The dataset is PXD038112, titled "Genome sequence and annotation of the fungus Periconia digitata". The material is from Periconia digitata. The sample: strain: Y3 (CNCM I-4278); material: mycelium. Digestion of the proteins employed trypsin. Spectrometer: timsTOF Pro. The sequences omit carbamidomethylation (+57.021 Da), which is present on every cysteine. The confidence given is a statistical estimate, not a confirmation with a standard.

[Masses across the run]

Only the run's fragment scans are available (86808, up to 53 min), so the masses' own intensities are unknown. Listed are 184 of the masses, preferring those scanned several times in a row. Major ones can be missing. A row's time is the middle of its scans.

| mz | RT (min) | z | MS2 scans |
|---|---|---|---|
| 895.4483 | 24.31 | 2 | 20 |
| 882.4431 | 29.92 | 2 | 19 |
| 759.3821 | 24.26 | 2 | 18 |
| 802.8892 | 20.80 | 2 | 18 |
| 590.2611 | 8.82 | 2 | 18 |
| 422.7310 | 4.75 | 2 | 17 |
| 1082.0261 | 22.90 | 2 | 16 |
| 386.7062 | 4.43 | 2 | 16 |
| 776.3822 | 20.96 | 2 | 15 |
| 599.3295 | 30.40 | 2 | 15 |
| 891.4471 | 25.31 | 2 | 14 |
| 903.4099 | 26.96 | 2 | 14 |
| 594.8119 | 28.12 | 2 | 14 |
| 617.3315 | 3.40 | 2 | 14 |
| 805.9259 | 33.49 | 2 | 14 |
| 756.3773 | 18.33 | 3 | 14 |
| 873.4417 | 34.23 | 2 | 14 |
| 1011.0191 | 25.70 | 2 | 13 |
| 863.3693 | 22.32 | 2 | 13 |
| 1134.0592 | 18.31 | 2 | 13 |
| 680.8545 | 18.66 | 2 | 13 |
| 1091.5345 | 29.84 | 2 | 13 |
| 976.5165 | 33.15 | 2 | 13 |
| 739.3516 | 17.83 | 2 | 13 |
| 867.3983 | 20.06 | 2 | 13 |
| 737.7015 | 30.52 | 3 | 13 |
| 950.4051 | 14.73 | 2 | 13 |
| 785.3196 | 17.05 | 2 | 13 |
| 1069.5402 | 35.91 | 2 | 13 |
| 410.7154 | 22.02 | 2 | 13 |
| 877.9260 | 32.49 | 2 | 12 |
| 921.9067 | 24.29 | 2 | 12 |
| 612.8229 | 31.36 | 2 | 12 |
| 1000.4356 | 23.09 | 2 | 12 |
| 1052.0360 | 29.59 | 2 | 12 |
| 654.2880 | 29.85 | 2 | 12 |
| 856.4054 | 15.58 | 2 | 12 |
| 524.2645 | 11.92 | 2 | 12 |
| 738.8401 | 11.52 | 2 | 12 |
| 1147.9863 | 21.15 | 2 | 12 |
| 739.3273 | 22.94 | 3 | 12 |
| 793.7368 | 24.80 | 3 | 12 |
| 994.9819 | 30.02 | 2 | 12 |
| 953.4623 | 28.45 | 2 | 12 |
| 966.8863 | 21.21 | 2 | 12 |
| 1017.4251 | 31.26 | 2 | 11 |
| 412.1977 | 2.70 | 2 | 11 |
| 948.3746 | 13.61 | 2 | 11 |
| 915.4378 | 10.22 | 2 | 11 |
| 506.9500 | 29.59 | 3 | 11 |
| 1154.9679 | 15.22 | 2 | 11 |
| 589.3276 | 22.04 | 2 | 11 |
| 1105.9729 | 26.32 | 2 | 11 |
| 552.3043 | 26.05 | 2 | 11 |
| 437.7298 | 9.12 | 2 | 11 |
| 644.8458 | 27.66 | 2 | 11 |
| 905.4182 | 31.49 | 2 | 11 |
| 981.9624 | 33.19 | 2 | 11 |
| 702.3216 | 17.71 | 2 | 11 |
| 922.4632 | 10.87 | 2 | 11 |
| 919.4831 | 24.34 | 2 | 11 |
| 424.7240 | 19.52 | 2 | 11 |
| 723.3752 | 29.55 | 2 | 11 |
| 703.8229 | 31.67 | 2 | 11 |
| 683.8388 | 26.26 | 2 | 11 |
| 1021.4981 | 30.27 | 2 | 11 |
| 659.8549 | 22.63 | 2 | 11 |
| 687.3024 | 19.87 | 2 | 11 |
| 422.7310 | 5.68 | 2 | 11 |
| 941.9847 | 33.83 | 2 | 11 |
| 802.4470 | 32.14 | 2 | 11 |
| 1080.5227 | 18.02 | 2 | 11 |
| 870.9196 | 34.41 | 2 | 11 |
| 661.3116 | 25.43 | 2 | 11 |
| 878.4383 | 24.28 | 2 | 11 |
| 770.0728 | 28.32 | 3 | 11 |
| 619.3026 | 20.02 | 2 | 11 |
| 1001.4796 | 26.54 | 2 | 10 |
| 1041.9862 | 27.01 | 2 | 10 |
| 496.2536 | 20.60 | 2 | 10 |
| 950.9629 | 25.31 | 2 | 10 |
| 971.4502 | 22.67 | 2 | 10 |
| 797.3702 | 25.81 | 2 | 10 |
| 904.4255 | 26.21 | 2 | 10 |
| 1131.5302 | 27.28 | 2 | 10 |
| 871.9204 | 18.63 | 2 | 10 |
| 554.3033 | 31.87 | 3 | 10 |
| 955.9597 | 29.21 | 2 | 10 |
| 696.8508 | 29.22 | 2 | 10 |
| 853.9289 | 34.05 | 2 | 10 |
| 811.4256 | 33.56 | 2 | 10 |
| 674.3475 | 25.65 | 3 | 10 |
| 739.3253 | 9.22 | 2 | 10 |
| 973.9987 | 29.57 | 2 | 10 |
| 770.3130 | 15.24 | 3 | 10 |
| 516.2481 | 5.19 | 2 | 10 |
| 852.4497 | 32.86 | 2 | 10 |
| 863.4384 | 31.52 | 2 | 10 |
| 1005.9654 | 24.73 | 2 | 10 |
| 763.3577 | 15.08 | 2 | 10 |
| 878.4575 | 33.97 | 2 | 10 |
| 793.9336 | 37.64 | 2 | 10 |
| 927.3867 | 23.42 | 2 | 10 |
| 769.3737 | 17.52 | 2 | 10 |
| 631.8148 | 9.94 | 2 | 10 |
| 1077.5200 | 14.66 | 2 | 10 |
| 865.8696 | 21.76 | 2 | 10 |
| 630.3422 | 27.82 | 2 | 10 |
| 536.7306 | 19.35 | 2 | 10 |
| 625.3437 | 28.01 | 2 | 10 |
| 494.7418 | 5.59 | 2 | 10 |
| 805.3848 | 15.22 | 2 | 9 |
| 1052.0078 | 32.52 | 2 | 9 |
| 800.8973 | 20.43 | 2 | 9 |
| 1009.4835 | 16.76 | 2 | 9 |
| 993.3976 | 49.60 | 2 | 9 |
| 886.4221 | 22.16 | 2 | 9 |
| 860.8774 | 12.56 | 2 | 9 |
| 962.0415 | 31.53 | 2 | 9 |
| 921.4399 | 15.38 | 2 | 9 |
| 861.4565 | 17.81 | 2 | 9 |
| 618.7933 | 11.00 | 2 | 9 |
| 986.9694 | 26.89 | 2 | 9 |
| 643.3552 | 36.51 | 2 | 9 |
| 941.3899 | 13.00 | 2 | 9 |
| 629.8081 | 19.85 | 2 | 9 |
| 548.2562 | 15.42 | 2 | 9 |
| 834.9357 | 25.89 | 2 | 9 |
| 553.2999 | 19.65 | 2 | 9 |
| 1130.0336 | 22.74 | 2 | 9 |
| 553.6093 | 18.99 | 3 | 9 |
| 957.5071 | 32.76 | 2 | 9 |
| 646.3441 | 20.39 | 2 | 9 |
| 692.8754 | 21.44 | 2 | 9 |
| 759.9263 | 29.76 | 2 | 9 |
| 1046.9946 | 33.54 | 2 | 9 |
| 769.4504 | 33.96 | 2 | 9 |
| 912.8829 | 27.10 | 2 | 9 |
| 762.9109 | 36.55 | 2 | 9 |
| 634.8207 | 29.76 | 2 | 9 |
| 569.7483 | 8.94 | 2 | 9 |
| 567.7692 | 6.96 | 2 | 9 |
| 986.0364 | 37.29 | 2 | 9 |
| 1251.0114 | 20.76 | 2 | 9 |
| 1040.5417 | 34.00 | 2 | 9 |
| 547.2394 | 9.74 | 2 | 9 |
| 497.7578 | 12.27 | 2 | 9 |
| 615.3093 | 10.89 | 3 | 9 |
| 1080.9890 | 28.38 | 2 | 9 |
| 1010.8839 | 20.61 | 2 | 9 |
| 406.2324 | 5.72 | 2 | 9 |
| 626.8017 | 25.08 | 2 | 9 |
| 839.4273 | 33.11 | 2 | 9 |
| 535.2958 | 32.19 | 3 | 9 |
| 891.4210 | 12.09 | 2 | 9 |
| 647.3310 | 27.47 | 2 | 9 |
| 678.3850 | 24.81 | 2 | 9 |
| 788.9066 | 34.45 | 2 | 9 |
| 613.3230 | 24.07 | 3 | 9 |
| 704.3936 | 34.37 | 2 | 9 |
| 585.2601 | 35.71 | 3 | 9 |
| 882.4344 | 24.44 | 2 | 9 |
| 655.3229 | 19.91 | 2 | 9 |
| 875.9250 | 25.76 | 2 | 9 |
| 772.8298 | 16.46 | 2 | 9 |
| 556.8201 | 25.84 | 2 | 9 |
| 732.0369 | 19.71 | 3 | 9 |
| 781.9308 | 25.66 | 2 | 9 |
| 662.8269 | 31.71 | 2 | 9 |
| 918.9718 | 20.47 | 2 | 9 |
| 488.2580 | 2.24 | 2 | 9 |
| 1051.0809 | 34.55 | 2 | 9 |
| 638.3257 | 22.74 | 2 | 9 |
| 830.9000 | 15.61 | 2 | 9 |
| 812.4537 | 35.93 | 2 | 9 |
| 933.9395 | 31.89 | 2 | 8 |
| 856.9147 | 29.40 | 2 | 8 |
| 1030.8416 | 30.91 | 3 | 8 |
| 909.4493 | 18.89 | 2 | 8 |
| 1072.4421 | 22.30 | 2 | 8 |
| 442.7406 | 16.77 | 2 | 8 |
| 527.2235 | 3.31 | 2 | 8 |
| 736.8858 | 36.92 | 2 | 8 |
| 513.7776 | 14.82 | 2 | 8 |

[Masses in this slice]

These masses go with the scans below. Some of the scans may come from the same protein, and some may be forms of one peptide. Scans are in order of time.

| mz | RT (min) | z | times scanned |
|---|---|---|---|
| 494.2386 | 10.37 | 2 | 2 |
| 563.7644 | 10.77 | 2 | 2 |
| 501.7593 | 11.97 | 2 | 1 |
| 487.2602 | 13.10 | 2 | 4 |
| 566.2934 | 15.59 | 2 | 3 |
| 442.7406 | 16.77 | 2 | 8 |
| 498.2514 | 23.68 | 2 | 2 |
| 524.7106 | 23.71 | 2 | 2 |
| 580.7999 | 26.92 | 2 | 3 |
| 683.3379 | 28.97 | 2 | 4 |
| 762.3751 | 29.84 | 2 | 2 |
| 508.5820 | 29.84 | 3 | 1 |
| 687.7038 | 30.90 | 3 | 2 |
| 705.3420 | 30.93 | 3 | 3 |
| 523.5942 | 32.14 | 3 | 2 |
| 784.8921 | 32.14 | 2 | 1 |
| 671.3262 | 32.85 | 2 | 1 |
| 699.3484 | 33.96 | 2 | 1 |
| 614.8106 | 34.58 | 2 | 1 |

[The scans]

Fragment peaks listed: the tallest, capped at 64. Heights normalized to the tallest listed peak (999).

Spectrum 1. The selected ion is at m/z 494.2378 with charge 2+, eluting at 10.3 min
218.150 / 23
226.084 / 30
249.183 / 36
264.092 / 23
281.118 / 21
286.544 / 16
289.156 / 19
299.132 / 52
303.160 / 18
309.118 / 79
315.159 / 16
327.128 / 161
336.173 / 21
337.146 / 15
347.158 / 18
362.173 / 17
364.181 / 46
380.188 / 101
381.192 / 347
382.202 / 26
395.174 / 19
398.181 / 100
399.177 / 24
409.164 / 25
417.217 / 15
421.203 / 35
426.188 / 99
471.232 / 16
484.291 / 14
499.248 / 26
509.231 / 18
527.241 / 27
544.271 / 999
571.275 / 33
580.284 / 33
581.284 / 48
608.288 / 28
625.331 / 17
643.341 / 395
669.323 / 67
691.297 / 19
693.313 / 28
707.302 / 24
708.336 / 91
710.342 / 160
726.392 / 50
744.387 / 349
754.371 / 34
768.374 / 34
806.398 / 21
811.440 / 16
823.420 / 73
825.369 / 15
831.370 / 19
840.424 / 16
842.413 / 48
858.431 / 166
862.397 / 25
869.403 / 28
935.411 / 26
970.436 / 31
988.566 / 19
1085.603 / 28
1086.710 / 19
Ion assignments:
mz,ion
218.150,y2+ +AK
544.271,y4+ +YY
643.341,y5+ +V
744.387,y6+ +T
858.431,y7+ +N
364.181,y3-NH3+
527.241,y4-NH3+
840.424,y7-H2O+
421.203,y7-NH3++
226.084,b2-H2O+
327.128,b3-H2O+
Match: ENTVYYAK [95%]

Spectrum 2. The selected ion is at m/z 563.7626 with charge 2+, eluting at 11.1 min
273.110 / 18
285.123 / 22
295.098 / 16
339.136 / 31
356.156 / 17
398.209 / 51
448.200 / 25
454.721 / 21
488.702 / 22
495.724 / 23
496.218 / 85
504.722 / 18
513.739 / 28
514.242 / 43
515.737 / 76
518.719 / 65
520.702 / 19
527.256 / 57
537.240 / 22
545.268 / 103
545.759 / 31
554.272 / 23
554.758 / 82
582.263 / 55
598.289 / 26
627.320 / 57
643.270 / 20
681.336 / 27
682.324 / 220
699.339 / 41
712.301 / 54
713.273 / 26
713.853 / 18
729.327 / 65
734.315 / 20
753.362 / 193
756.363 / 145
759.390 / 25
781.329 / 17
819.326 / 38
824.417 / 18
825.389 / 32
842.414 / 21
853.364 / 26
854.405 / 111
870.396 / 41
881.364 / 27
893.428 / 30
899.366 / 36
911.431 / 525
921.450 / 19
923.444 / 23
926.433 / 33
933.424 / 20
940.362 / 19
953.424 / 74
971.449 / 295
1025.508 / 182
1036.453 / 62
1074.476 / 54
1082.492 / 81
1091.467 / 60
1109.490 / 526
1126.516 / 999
Ion assignments:
mz,ion
285.123,y2+ +EH
398.209,y3+ +L
545.268,y4+ +F
682.324,y5+ +H
753.362,y6+ +A
854.405,y7+ +T
911.431,y8+ +G
582.263,b6+
729.327,b7+ +F
842.414,b8+ +L
971.449,b9+ +E
527.256,y4-H2O+
893.428,y8-H2O+
504.722,y9-NH3++
356.156,b4-H2O+
712.301,b7-NH3+
824.417,b8-H2O+
825.389,b8-NH3+
953.424,b9-H2O+
554.758,precursor-H2O++
1126.516,precursor+
Match: TNGTAHFLEH [99%]

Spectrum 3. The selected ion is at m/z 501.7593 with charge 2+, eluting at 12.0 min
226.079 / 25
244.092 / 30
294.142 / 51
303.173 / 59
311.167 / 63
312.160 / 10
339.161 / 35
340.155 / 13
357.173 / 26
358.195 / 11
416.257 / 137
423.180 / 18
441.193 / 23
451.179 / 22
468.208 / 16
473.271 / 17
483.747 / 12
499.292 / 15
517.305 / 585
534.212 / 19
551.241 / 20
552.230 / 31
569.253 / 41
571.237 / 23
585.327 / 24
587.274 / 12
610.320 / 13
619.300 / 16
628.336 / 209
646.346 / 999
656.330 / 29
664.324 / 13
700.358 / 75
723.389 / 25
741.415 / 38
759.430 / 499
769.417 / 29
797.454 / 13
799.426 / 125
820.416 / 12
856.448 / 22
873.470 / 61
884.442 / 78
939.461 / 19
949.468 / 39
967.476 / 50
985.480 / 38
Ion assignments:
mz,ion
303.173,y2+ +QR
416.257,y3+ +I
517.305,y4+ +T
646.346,y5+ +E
759.430,y6+ +I
873.470,y7+ +N
244.092,b2+ +EN
357.173,b3+ +I
499.292,y4-H2O+
628.336,y5-H2O+
741.415,y6-H2O+
856.448,y7-NH3+
226.079,b2-H2O+
339.161,b3-H2O+
468.208,b4-H2O+
569.253,b5-H2O+
Match: ENIETIQR [99%]

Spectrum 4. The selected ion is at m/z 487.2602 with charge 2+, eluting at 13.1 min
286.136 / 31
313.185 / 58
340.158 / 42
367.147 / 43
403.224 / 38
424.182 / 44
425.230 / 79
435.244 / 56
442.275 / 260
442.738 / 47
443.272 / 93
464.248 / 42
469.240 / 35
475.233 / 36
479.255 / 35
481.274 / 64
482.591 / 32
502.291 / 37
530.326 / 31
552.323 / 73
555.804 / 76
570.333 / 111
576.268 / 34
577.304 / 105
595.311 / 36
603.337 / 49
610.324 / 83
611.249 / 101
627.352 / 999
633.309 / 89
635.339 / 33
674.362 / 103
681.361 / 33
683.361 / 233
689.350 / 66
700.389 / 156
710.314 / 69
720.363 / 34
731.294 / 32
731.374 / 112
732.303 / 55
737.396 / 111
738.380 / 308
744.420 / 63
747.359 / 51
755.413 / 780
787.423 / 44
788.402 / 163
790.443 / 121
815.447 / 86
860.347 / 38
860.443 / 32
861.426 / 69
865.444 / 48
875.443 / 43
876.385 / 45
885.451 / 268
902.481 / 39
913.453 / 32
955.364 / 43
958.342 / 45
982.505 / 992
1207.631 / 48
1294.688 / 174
Ion assignments:
mz,ion
442.275,y4+
570.333,y5+ +Q
627.352,y6+ +G
755.413,y7+ +Q
902.481,y8+ +F
610.324,y6-NH3+
738.380,y7-NH3+
885.451,y8-NH3+
Match: AFQGQPLGR [99%]

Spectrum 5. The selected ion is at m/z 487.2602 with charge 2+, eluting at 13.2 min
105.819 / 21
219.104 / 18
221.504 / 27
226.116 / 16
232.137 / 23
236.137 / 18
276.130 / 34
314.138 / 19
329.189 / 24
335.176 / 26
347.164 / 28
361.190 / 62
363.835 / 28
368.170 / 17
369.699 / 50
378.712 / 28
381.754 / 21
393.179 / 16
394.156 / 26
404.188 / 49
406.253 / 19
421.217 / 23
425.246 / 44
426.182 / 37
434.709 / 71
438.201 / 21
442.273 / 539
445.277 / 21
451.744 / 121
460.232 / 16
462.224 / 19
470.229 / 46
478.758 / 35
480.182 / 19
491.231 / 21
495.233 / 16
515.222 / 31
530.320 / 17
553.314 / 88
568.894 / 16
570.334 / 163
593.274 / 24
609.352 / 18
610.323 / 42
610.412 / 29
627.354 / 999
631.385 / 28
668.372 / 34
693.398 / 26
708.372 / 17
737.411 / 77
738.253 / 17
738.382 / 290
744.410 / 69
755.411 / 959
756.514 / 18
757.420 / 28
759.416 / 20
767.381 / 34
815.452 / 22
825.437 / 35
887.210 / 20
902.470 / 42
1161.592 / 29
The same precursor as scan 4 and at about the same time. The peaks in common include scan 4's y4+, y5+, y6+, y7+ and y8+.
Ion assignments:
mz,ion
232.137,y2+ +GR
442.273,y4+ +PL
570.334,y5+ +Q
627.354,y6+ +G
755.411,y7+ +Q
902.470,y8+ +F
451.744,y8++
347.164,b3+ +AFQ
404.188,b4+ +G
425.246,y4-NH3+
553.314,y5-NH3+
610.323,y6-NH3+
738.382,y7-NH3+
369.699,y7-NH3++
515.222,b5-NH3+
478.758,precursor-NH3++
226.116,internal QP
276.130,internal FQ
Match: AFQGQPLGR [99%]

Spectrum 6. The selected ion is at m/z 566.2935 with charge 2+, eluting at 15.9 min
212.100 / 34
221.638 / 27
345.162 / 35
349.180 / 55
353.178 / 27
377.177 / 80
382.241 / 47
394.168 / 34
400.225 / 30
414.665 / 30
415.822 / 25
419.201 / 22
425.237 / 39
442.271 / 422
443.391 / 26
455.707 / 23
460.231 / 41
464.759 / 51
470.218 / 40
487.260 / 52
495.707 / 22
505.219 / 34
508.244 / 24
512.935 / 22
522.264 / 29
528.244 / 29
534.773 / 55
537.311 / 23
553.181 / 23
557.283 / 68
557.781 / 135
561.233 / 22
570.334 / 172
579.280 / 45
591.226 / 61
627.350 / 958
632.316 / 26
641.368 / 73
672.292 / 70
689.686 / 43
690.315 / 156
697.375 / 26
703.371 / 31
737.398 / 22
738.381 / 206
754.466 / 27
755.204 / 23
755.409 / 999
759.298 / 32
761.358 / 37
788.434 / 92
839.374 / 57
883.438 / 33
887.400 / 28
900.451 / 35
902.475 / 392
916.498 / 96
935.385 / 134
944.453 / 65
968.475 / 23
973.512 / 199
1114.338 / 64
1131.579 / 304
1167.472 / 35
Against scan 4, the neutral mass is about 158.07 Da heavier. Recurring here: that scan's y4+, y5+, y6+, y7+ and y8+.
Ion assignments:
mz,ion
442.271,y4+
570.334,y5+ +Q
627.350,y6+ +G
755.409,y7+ +Q
902.475,y8+ +F
973.512,y9+ +A
487.260,y9++
377.177,b4+
690.315,b7+ +QGQ
900.451,b9+ +PL
738.381,y7-NH3+
522.264,y10-NH3++
212.100,b3-H2O+
557.283,precursor-H2O++
557.781,precursor-NH3++
1131.579,precursor+
Match: ASAFQGQPLGR [99%]

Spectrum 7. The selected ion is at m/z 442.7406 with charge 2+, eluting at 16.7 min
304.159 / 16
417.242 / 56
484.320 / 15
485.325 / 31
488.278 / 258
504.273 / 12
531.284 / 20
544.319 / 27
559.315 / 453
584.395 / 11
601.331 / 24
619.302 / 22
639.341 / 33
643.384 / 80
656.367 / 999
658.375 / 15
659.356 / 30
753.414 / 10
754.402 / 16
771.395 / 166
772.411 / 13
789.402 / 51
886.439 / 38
Ion assignments:
mz,ion
304.159,y2+ +ER
417.242,y3+ +I
488.278,y4+ +A
559.315,y5+ +A
656.367,y6+ +P
771.395,y7+ +D
639.341,y6-NH3+
Match: LDPAAIER [99%]

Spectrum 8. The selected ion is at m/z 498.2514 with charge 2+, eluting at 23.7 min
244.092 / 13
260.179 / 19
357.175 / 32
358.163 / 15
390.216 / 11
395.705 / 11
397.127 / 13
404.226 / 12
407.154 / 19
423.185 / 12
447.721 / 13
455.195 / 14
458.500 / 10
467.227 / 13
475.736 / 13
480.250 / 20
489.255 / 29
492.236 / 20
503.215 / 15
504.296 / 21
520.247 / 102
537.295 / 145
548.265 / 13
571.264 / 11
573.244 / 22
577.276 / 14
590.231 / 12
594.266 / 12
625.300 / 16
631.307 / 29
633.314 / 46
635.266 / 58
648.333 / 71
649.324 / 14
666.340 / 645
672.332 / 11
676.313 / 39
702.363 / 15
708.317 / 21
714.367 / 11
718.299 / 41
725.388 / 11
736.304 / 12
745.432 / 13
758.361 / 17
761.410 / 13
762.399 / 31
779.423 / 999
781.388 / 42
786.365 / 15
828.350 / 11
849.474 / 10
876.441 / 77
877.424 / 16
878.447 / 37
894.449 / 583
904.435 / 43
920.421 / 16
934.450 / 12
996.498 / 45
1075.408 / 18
Ion assignments:
mz,ion
537.295,y4+
666.340,y5+ +E
779.423,y6+ +L
390.216,y6++
894.449,y7+ +D
447.721,y7++
573.244,b5+
736.304,b6+ +Y
648.333,y5-H2O+
761.410,y6-H2O+
762.399,y6-NH3+
876.441,y7-H2O+
877.424,y7-NH3+
718.299,b6-H2O+
708.317,a6+
244.092,internal EN
357.175,internal LEN
407.154,internal ENY
Match: TDLENYIK [99%]

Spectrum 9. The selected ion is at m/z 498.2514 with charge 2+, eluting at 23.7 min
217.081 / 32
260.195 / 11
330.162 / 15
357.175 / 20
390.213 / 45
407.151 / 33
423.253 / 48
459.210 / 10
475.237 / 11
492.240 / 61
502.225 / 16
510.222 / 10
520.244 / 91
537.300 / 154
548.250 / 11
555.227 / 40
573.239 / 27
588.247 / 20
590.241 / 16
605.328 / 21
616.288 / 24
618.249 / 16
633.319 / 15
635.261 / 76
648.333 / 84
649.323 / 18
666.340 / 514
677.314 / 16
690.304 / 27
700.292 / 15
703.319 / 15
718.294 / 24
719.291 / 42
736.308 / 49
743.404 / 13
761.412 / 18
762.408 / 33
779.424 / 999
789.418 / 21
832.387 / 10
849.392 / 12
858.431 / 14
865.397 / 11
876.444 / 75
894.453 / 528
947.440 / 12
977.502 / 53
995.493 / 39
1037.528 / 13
Same precursor as scan 8 and at about the same time. The peaks in common include that scan's b5+, b6+, y4+, y5+, y6+, y6++ and y7+.
Ion assignments:
mz,ion
260.195,y2+ +IK
423.253,y3+ +Y
537.300,y4+ +N
666.340,y5+ +E
779.424,y6+ +L
390.213,y6++
894.453,y7+ +D
217.081,b2+ +TD
330.162,b3+ +L
459.210,b4+ +E
573.239,b5+ +N
736.308,b6+ +Y
849.392,b7+ +I
648.333,y5-H2O+
649.323,y5-NH3+
761.412,y6-H2O+
762.408,y6-NH3+
876.444,y7-H2O+
555.227,b5-H2O+
718.294,b6-H2O+
719.291,b6-NH3+
995.493,precursor+
357.175,internal LEN
407.151,internal ENY
Match: TDLENYIK [99%]

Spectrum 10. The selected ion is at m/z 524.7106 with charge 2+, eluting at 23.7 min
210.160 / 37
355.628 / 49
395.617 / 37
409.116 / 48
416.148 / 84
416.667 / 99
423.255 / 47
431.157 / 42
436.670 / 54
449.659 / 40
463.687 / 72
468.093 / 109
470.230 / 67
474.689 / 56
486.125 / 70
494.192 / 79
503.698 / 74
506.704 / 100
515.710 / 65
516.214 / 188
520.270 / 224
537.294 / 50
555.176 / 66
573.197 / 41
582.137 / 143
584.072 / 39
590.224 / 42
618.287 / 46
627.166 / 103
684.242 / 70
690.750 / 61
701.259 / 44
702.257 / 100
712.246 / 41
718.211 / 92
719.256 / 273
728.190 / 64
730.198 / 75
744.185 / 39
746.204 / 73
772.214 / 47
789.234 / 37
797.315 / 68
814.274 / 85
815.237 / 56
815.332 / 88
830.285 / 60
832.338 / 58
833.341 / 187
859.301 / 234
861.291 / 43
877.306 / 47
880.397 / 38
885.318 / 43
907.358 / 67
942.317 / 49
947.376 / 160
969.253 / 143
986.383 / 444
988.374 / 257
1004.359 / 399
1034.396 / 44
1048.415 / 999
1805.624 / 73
Relative to scan 8, this peptide measures about 52.92 Da heavier. Recurring here: that scan's y4+. Shifted by that mass, divided by the ion's charge: that scan's b6+ to 789.234, y5+ to 719.256, y6+ to 832.338, y6++ to 416.667, y7+ to 947.376.
Ion assignments:
mz,ion
423.255,y3+ +YIK
537.294,y4+ +N
719.256,y5+ +E(fe)
832.338,y6+ +L
416.667,y6++
947.376,y7+ +D
789.234,b6+
520.270,y4-NH3+
701.259,y5-H2O+
772.214,b6-NH3+
515.710,precursor-H2O++
1048.415,precursor+
Match: TDLENYIK with an iron(III) ion in place of three protons (+52.911 Da); the site is not settled [90%]

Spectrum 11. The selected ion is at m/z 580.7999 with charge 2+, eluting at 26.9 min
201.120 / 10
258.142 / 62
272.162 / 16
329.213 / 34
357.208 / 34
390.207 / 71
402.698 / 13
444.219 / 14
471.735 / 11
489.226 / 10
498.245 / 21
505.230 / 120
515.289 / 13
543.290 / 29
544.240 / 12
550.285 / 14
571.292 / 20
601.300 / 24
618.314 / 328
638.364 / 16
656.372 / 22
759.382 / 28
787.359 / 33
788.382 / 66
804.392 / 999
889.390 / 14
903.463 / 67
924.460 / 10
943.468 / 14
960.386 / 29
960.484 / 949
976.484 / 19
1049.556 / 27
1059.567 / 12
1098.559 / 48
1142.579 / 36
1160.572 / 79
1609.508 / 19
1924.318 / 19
Ion assignments:
mz,ion
390.207,y4+
505.230,y5+ +D
618.314,y6+ +I
804.392,y7+ +W
402.698,y7++
903.463,y8+ +V
960.484,y9+ +G
1059.567,y10+ +V
201.120,b2+ +TV
258.142,b3+ +G
357.208,b4+ +V
543.290,b5+ +W
656.372,b6+ +I
601.300,y6-NH3+
787.359,y7-NH3+
943.468,y9-NH3+
471.735,y9-H2O++
638.364,b6-H2O+
329.213,a4+
515.289,a5+
Match: TVGVWIDAGSR [99%]

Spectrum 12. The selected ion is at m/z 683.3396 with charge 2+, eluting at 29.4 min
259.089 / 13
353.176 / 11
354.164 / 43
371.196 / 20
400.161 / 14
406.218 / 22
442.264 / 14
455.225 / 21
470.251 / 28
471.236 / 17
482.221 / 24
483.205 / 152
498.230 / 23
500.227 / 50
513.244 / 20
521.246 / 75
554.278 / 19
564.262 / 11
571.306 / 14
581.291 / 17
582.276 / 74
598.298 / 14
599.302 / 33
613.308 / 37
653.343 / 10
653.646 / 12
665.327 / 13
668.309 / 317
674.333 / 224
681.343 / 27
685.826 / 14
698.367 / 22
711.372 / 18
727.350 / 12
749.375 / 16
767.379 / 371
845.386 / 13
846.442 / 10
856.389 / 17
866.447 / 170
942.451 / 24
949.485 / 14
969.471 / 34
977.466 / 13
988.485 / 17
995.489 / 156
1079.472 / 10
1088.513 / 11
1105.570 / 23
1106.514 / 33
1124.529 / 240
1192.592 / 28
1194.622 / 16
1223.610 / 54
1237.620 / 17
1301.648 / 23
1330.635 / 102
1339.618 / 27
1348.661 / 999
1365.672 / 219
Ion assignments:
mz,ion
406.218,y3+ +HLH
521.246,y4+ +D
668.309,y5+ +F
767.379,y6+ +V
866.447,y7+ +V
995.489,y8+ +E
1124.529,y9+ +E
1237.620,y10+ +L
371.196,b3+ +QLE
500.227,b4+ +E
599.302,b5+ +V
698.367,b6+ +V
749.375,y6-H2O+
977.466,y8-H2O+
1106.514,y9-H2O+
353.176,b3-H2O+
354.164,b3-NH3+
482.221,b4-H2O+
483.205,b4-NH3+
581.291,b5-H2O+
582.276,b5-NH3+
681.343,b6-NH3+
942.451,b8-H2O+
1192.592,b10-H2O+
571.306,a5+
674.333,precursor-H2O++
1365.672,precursor+
259.089,internal EE
400.161,internal FDH
513.244,internal FDHL
Match: QLEEVVFDHLH [99%]

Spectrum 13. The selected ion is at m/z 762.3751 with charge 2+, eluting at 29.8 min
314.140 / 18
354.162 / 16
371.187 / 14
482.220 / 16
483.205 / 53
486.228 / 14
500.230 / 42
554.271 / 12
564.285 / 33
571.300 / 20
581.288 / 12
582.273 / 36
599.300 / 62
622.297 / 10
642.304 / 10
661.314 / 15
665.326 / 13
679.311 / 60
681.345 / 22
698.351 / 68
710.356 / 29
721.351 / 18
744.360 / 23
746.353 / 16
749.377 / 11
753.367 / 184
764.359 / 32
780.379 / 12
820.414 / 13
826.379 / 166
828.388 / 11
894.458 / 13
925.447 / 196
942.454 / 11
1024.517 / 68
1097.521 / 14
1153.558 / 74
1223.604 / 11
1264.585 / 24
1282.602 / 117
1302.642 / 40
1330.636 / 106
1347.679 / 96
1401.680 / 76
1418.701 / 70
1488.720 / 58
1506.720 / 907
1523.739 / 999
Compared with scan 12, the neutral mass is about 158.07 Da heavier. Recurring here: that scan's b3+, b4+ and b5+. Moved by the same mass: scan 12's y3+ to 564.285 (y5+ here), y4+ to 679.311 (y6+ here), y5+ to 826.379 (y7+ here), y6+ to 925.447 (y8+ here), y7+ to 1024.517 (y9+ here).
Ion assignments:
mz,ion
314.140,y3+ +HAS
564.285,y5+ +HL
679.311,y6+ +D
826.379,y7+ +F
925.447,y8+ +V
1024.517,y9+ +V
1153.558,y10+ +E
1282.602,y11+ +E
698.351,y12++ +L
371.187,b3+ +QLE
500.230,b4+ +E
599.300,b5+ +V
1097.521,b9+
1418.701,b12+ +LHA
1264.585,y11-H2O+
354.162,b3-NH3+
482.220,b4-H2O+
483.205,b4-NH3+
581.288,b5-H2O+
582.273,b5-NH3+
681.345,b6-NH3+
942.454,b8-H2O+
1330.636,b11-NH3+
665.326,b11-H2O++
1401.680,b12-NH3+
753.367,precursor-H2O++
1523.739,precursor+
Match: QLEEVVFDHLHAS [99%]

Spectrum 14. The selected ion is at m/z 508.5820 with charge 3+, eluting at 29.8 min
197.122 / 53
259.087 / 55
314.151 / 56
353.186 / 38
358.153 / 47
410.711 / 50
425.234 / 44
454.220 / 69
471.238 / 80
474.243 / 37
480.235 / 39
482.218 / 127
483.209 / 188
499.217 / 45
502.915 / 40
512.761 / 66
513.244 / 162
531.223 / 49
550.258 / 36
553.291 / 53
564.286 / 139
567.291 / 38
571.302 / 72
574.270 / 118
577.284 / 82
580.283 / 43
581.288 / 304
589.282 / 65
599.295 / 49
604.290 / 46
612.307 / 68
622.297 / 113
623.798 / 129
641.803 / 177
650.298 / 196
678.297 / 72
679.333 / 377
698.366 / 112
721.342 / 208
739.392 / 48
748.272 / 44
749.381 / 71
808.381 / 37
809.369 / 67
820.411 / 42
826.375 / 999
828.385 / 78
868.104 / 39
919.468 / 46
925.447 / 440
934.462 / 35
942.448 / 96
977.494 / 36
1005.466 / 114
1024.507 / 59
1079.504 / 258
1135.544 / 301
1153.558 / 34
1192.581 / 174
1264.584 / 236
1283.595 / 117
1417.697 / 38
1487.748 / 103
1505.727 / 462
Same neutral mass as scan 13, at another charge and at about the same time. Recurring here: that scan's b5+, y5+, y7+, y8+, y9+ and y10+.
Ion assignments:
mz,ion
564.286,y5+
826.375,y7+ +FD
925.447,y8+ +V
1024.507,y9+ +V
512.761,y9++
1153.558,y10+ +E
577.284,y10++
641.803,y11++ +E
599.295,b5+
698.366,b6+ +V
808.381,y7-H2O+
454.220,y8-H2O++
1135.544,y10-H2O+
1264.584,y11-H2O+
353.186,b3-H2O+
482.218,b4-H2O+
483.209,b4-NH3+
581.288,b5-H2O+
942.448,b8-H2O+
1079.504,b9-H2O+
1192.581,b10-H2O+
571.302,a5+
502.915,precursor-NH3+++
513.244,internal FDHL
Match: QLEEVVFDHLHAS [99%]

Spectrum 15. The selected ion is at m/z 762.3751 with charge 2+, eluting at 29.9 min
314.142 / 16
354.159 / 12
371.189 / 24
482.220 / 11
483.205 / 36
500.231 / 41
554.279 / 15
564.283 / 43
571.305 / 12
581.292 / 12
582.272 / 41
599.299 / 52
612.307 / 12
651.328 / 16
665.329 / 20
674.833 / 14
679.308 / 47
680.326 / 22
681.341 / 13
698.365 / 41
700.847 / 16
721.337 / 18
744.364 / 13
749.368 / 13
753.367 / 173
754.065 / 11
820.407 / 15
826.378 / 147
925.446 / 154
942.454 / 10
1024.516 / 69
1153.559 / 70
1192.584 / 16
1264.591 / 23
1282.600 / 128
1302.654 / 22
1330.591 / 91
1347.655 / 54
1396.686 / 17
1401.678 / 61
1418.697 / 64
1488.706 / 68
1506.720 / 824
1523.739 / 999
Same precursor as scan 13 and at about the same time. Shared peaks include scan 13's y3+, y5+, y6+, y7+, y8+, y9+, y10+ and y11+.
Ion assignments:
mz,ion
314.142,y3+ +HAS
564.283,y5+ +HL
679.308,y6+ +D
826.378,y7+ +F
925.446,y8+ +V
1024.516,y9+ +V
1153.559,y10+ +E
1282.600,y11+ +E
371.189,b3+ +QLE
500.231,b4+ +E
599.299,b5+ +V
698.365,b6+ +V
1347.655,b11+
1418.697,b12+ +A
1264.591,y11-H2O+
354.159,b3-NH3+
482.220,b4-H2O+
483.205,b4-NH3+
581.292,b5-H2O+
582.272,b5-NH3+
681.341,b6-NH3+
942.454,b8-H2O+
1192.584,b10-H2O+
665.329,b11-H2O++
1401.678,b12-NH3+
700.847,b12-H2O++
571.305,a5+
753.367,precursor-H2O++
1523.739,precursor+
Match: QLEEVVFDHLHAS [99%]

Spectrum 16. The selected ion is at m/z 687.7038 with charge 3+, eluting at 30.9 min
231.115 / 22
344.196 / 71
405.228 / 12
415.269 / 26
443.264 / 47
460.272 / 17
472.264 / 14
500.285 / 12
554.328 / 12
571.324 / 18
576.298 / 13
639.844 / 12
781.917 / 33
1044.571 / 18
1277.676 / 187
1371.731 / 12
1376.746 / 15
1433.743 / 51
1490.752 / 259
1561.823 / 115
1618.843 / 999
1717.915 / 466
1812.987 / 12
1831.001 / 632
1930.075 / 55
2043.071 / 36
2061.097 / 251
Ion assignments:
mz,ion
460.272,y4+
1277.676,y11+
1376.746,y12+ +V
1561.823,y15+ +AGG
1618.843,y16+ +G
1717.915,y17+ +V
1831.001,y18+ +L
1930.075,y19+ +V
231.115,b2+ +MV
344.196,b3+ +L
443.264,b4+ +V
500.285,b5+ +G
571.324,b6+ +A
1812.987,y18-H2O+
415.269,a4+
2061.097,precursor+
Match: MVLVGAGGVPHQQLVDLAEK [90%]

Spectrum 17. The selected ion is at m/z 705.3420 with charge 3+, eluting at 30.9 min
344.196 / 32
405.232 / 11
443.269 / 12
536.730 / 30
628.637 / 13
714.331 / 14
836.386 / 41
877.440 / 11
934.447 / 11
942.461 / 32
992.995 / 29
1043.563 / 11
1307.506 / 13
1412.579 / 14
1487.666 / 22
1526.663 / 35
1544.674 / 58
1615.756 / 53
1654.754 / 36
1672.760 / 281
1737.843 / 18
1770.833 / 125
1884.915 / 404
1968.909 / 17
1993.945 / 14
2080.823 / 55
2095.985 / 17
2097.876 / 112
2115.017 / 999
Ion assignments:
mz,ion
836.386,y16++
1770.833,y17+ +V
942.461,y18++ +L
344.196,b3+ +MVL
443.269,b4+ +V
1654.754,b16+
Match: MVLVGAGGVPHQQLVDLAEK with an iron(III) ion in place of three protons (+52.911 Da); the site is not settled [40%]

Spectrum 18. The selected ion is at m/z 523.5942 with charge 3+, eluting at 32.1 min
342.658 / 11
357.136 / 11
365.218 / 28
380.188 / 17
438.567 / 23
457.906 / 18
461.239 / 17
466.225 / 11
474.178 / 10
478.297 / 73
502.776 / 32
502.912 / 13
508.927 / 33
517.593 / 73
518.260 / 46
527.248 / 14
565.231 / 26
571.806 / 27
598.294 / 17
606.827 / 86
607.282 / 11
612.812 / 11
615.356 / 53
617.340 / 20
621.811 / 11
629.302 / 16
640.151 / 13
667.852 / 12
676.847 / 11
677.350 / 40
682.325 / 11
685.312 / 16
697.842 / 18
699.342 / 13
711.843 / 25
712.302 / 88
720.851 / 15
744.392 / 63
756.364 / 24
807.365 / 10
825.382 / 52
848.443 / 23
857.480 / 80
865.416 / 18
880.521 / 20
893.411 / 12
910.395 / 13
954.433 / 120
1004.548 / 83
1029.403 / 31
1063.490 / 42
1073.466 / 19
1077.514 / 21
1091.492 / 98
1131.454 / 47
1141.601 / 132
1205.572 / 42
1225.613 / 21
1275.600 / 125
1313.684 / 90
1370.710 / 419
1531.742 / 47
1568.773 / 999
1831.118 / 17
Ion assignments:
mz,ion
365.218,y3+ +AFK
478.297,y4+ +L
615.356,y5+ +H
744.392,y6+ +E
857.480,y7+ +L
1004.548,y8+ +F
502.776,y8++
1141.601,y9+ +H
606.827,y10++ +A
1313.684,y11+ +T
438.567,y11+++
1370.710,y12+ +G
357.136,b4+
565.231,b6+ +AH
712.302,b7+ +F
825.382,b8+ +L
954.433,b9+ +E
1091.492,b10+ +H
1275.600,b12+ +LA
711.843,b13++ +F
676.847,y12-H2O++
677.350,y12-NH3++
807.365,b8-H2O+
1073.466,b10-H2O+
629.302,b12-H2O++
1063.490,a10+
517.593,precursor-H2O+++
1568.773,precursor+
380.188,internal LEH
Match: TN(-nh3)GTAHFLEHLAFK [60%]

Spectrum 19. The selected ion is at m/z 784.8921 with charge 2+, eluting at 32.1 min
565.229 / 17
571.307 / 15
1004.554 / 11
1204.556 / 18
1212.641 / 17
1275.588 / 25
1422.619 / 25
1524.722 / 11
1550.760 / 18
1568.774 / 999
Ion assignments:
mz,ion
1004.554,y8+
571.307,y9++ +H
1212.641,y10+ +A
565.229,b6+
1204.556,b11+
1275.588,b12+ +A
1568.774,precursor+
Match: TN(-nh3)GTAHFLEHLAFK [35%]

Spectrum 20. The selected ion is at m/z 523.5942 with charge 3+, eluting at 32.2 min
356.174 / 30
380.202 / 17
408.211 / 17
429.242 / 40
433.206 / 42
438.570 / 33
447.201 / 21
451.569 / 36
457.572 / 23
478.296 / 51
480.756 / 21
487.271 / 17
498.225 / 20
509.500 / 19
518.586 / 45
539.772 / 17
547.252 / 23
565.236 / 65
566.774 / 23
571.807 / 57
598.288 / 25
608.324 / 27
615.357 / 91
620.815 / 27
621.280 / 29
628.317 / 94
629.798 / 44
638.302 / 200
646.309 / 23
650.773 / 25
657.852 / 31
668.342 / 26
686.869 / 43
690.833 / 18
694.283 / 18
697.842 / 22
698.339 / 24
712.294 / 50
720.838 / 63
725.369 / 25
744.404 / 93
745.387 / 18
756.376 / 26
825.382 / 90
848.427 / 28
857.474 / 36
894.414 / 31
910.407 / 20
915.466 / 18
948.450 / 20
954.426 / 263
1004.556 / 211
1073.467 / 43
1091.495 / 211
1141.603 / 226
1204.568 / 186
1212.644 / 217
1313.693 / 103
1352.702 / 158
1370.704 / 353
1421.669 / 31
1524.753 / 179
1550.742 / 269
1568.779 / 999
Ion assignments:
mz,ion
478.296,y4+
615.357,y5+ +H
744.404,y6+ +E
857.474,y7+ +L
429.242,y7++
1004.556,y8+ +F
1141.603,y9+ +H
1212.644,y10+ +A
1313.693,y11+ +T
438.570,y11+++
1370.704,y12+ +G
457.572,y12+++
565.236,b6+
712.294,b7+ +F
825.382,b8+ +L
954.426,b9+ +E
1091.495,b10+ +H
1204.568,b11+ +L
638.302,b12++ +A
1352.702,y12-H2O+
725.369,y13-H2O++
694.283,b7-H2O+
1073.467,b10-H2O+
629.798,b12-NH3++
1568.779,precursor+
Match: TN(-nh3)GTAHFLEHLAFK [70%]

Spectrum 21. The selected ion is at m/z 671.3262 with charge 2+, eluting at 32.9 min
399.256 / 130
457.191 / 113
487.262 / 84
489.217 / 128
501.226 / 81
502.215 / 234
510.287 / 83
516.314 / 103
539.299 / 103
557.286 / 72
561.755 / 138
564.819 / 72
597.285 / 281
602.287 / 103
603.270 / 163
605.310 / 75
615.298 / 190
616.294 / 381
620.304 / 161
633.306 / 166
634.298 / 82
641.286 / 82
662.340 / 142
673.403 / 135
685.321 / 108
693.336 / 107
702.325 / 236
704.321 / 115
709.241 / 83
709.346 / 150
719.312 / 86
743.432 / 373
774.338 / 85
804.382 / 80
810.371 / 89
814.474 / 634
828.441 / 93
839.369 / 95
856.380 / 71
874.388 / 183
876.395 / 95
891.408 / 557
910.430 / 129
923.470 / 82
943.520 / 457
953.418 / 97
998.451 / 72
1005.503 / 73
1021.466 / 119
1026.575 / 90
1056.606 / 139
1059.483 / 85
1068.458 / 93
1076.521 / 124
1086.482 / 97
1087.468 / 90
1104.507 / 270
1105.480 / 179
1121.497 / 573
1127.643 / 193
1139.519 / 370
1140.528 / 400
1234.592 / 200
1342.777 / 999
Ion assignments:
mz,ion
709.346,y7+
923.470,y9+ +TL
633.306,b6+
891.408,b9+ +SNG
1139.519,b11+ +FT
502.215,b5-H2O+
615.298,b6-H2O+
702.325,b7-H2O+
874.388,b9-NH3+
1121.497,b11-H2O+
1234.592,b12-H2O+
605.310,a6+
1140.528,b11+ iso1
Match: TESTTLSNGFTIA [85%]

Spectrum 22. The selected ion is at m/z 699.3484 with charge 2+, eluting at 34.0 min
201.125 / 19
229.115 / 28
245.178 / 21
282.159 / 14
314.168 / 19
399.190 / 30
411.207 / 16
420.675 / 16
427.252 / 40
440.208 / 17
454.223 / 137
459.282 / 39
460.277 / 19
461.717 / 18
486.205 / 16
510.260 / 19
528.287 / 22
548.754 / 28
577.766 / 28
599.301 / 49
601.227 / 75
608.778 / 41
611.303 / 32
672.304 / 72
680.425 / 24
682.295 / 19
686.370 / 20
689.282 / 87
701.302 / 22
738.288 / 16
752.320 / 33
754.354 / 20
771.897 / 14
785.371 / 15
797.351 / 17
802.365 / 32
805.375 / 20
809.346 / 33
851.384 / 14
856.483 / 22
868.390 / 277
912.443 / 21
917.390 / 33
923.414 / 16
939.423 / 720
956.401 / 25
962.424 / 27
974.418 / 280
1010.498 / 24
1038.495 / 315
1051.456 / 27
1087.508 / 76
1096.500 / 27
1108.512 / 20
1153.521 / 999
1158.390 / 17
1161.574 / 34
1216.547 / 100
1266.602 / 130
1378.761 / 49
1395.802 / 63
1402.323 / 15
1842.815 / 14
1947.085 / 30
Ion assignments:
mz,ion
459.282,y4+
486.205,b4+
601.227,b5+ +D
797.351,b7+ +VP
868.390,b8+ +A
939.423,b9+ +A
1038.495,b10+ +V
1153.521,b11+ +D
1266.602,b12+ +I
682.295,b6-H2O+
1010.498,a10+
229.115,internal DI
454.223,internal PAAVD
Match: SFNHDVPAAVDIL [99%]

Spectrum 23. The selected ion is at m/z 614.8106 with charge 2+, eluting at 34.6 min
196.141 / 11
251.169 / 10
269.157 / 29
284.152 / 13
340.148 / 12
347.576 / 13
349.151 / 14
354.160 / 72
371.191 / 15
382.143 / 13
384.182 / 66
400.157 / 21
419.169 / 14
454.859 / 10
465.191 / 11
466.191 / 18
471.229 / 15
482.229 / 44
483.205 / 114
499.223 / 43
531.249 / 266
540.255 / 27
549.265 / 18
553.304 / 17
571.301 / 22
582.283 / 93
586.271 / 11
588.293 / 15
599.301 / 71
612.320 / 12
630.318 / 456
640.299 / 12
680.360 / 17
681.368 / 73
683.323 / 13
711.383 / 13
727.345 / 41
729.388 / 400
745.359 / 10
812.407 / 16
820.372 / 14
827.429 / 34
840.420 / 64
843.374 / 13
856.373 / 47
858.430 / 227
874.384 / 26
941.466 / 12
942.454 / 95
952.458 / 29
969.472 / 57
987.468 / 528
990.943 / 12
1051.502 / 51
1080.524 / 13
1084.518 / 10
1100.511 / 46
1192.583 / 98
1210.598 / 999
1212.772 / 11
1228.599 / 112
Relative to scan 12, the neutral mass is about 137.06 Da lighter. Shared peaks include that scan's b3+ and b5+. Shifted by that mass: that scan's y3+ to 269.157 (y2+ here), y4+ to 384.182 (y3+ here), y5+ to 531.249 (y4+ here), y6+ to 630.318 (y5+ here), y7+ to 729.388 (y6+ here).
Ion assignments:
mz,ion
269.157,y2+ +HL
384.182,y3+ +D
531.249,y4+ +F
630.318,y5+ +V
729.388,y6+ +V
858.430,y7+ +E
987.468,y8+ +E
371.191,b3+ +QLE
599.301,b5+ +EV
549.265,b9++
612.320,y5-H2O+
711.383,y6-H2O+
840.420,y7-H2O+
969.472,y8-H2O+
354.160,b3-NH3+
482.229,b4-H2O+
483.205,b4-NH3+
582.283,b5-NH3+
680.360,b6-H2O+
827.429,b7-H2O+
942.454,b8-H2O+
540.255,b9-H2O++
571.301,a5+
400.157,internal FDH
499.223,internal VFDH
Match: QLEEVVFDHL [99%]

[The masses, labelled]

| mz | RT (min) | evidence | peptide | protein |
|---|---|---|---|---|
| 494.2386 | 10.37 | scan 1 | ENTVYYAK | mitochondrial processing peptidase (A0A9W4UPE9) |
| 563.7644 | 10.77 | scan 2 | TNGTAHFLEH | mitochondrial processing peptidase (A0A9W4UPE9) |
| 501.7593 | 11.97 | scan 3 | ENIETIQR | mitochondrial processing peptidase (A0A9W4UPE9) |
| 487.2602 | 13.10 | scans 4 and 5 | AFQGQPLGR | mitochondrial processing peptidase (A0A9W4UPE9) |
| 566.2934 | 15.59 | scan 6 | ASAFQGQPLGR | mitochondrial processing peptidase (A0A9W4UPE9) |
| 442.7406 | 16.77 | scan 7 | LDPAAIER | mitochondrial processing peptidase (A0A9W4UPE9) |
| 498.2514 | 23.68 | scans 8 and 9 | TDLENYIK | mitochondrial processing peptidase (A0A9W4UPE9) |
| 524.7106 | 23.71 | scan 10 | TDLENYIK with an iron(III) ion in place of three protons (+52.911 Da) (unlocalised) | mitochondrial processing peptidase (A0A9W4UPE9) |
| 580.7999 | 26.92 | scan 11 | TVGVWIDAGSR | mitochondrial processing peptidase (A0A9W4UPE9) |
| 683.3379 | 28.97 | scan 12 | QLEEVVFDHLH | mitochondrial processing peptidase (A0A9W4UPE9) |
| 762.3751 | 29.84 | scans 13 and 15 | QLEEVVFDHLHAS | mitochondrial processing peptidase (A0A9W4UPE9) |
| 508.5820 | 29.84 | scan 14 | QLEEVVFDHLHAS | mitochondrial processing peptidase (A0A9W4UPE9) |
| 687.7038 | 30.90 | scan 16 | MVLVGAGGVPHQQLVDLAEK | mitochondrial processing peptidase (A0A9W4UPE9) |
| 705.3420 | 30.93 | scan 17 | MVLVGAGGVPHQQLVDLAEK with an iron(III) ion in place of three protons (+52.911 Da) (unlocalised) (only a guess) | mitochondrial processing peptidase (A0A9W4UPE9), if the peptide is right |
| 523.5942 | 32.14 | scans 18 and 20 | TN(-nh3)GTAHFLEHLAFK (uncertain) | mitochondrial processing peptidase (A0A9W4UPE9), if the peptide is right |
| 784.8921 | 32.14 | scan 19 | TN(-nh3)GTAHFLEHLAFK (only a guess) | mitochondrial processing peptidase (A0A9W4UPE9), if the peptide is right |
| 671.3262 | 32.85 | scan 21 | TESTTLSNGFTIA | mitochondrial processing peptidase (A0A9W4UPE9) |
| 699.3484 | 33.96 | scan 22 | SFNHDVPAAVDIL | mitochondrial processing peptidase (A0A9W4UPE9) |
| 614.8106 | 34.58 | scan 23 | QLEEVVFDHL | mitochondrial processing peptidase (A0A9W4UPE9) |

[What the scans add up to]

- Scans 1, 2, 3, 4, 5, 6, 7, 8, 9, 10, 11, 12, 13, 14, 15, 16, 21, 22 and 23: 14 peptides of mitochondrial processing peptidase (PDIGIT_LOCUS12868, A0A9W4UPE9). These scans cover residues 45-57, 68-78, 84-93, 125-145, 154-161, 176-197, 204-219 and 227-246 of its 484 residues. Scans 17, 18, 19 and 20 may belong here too.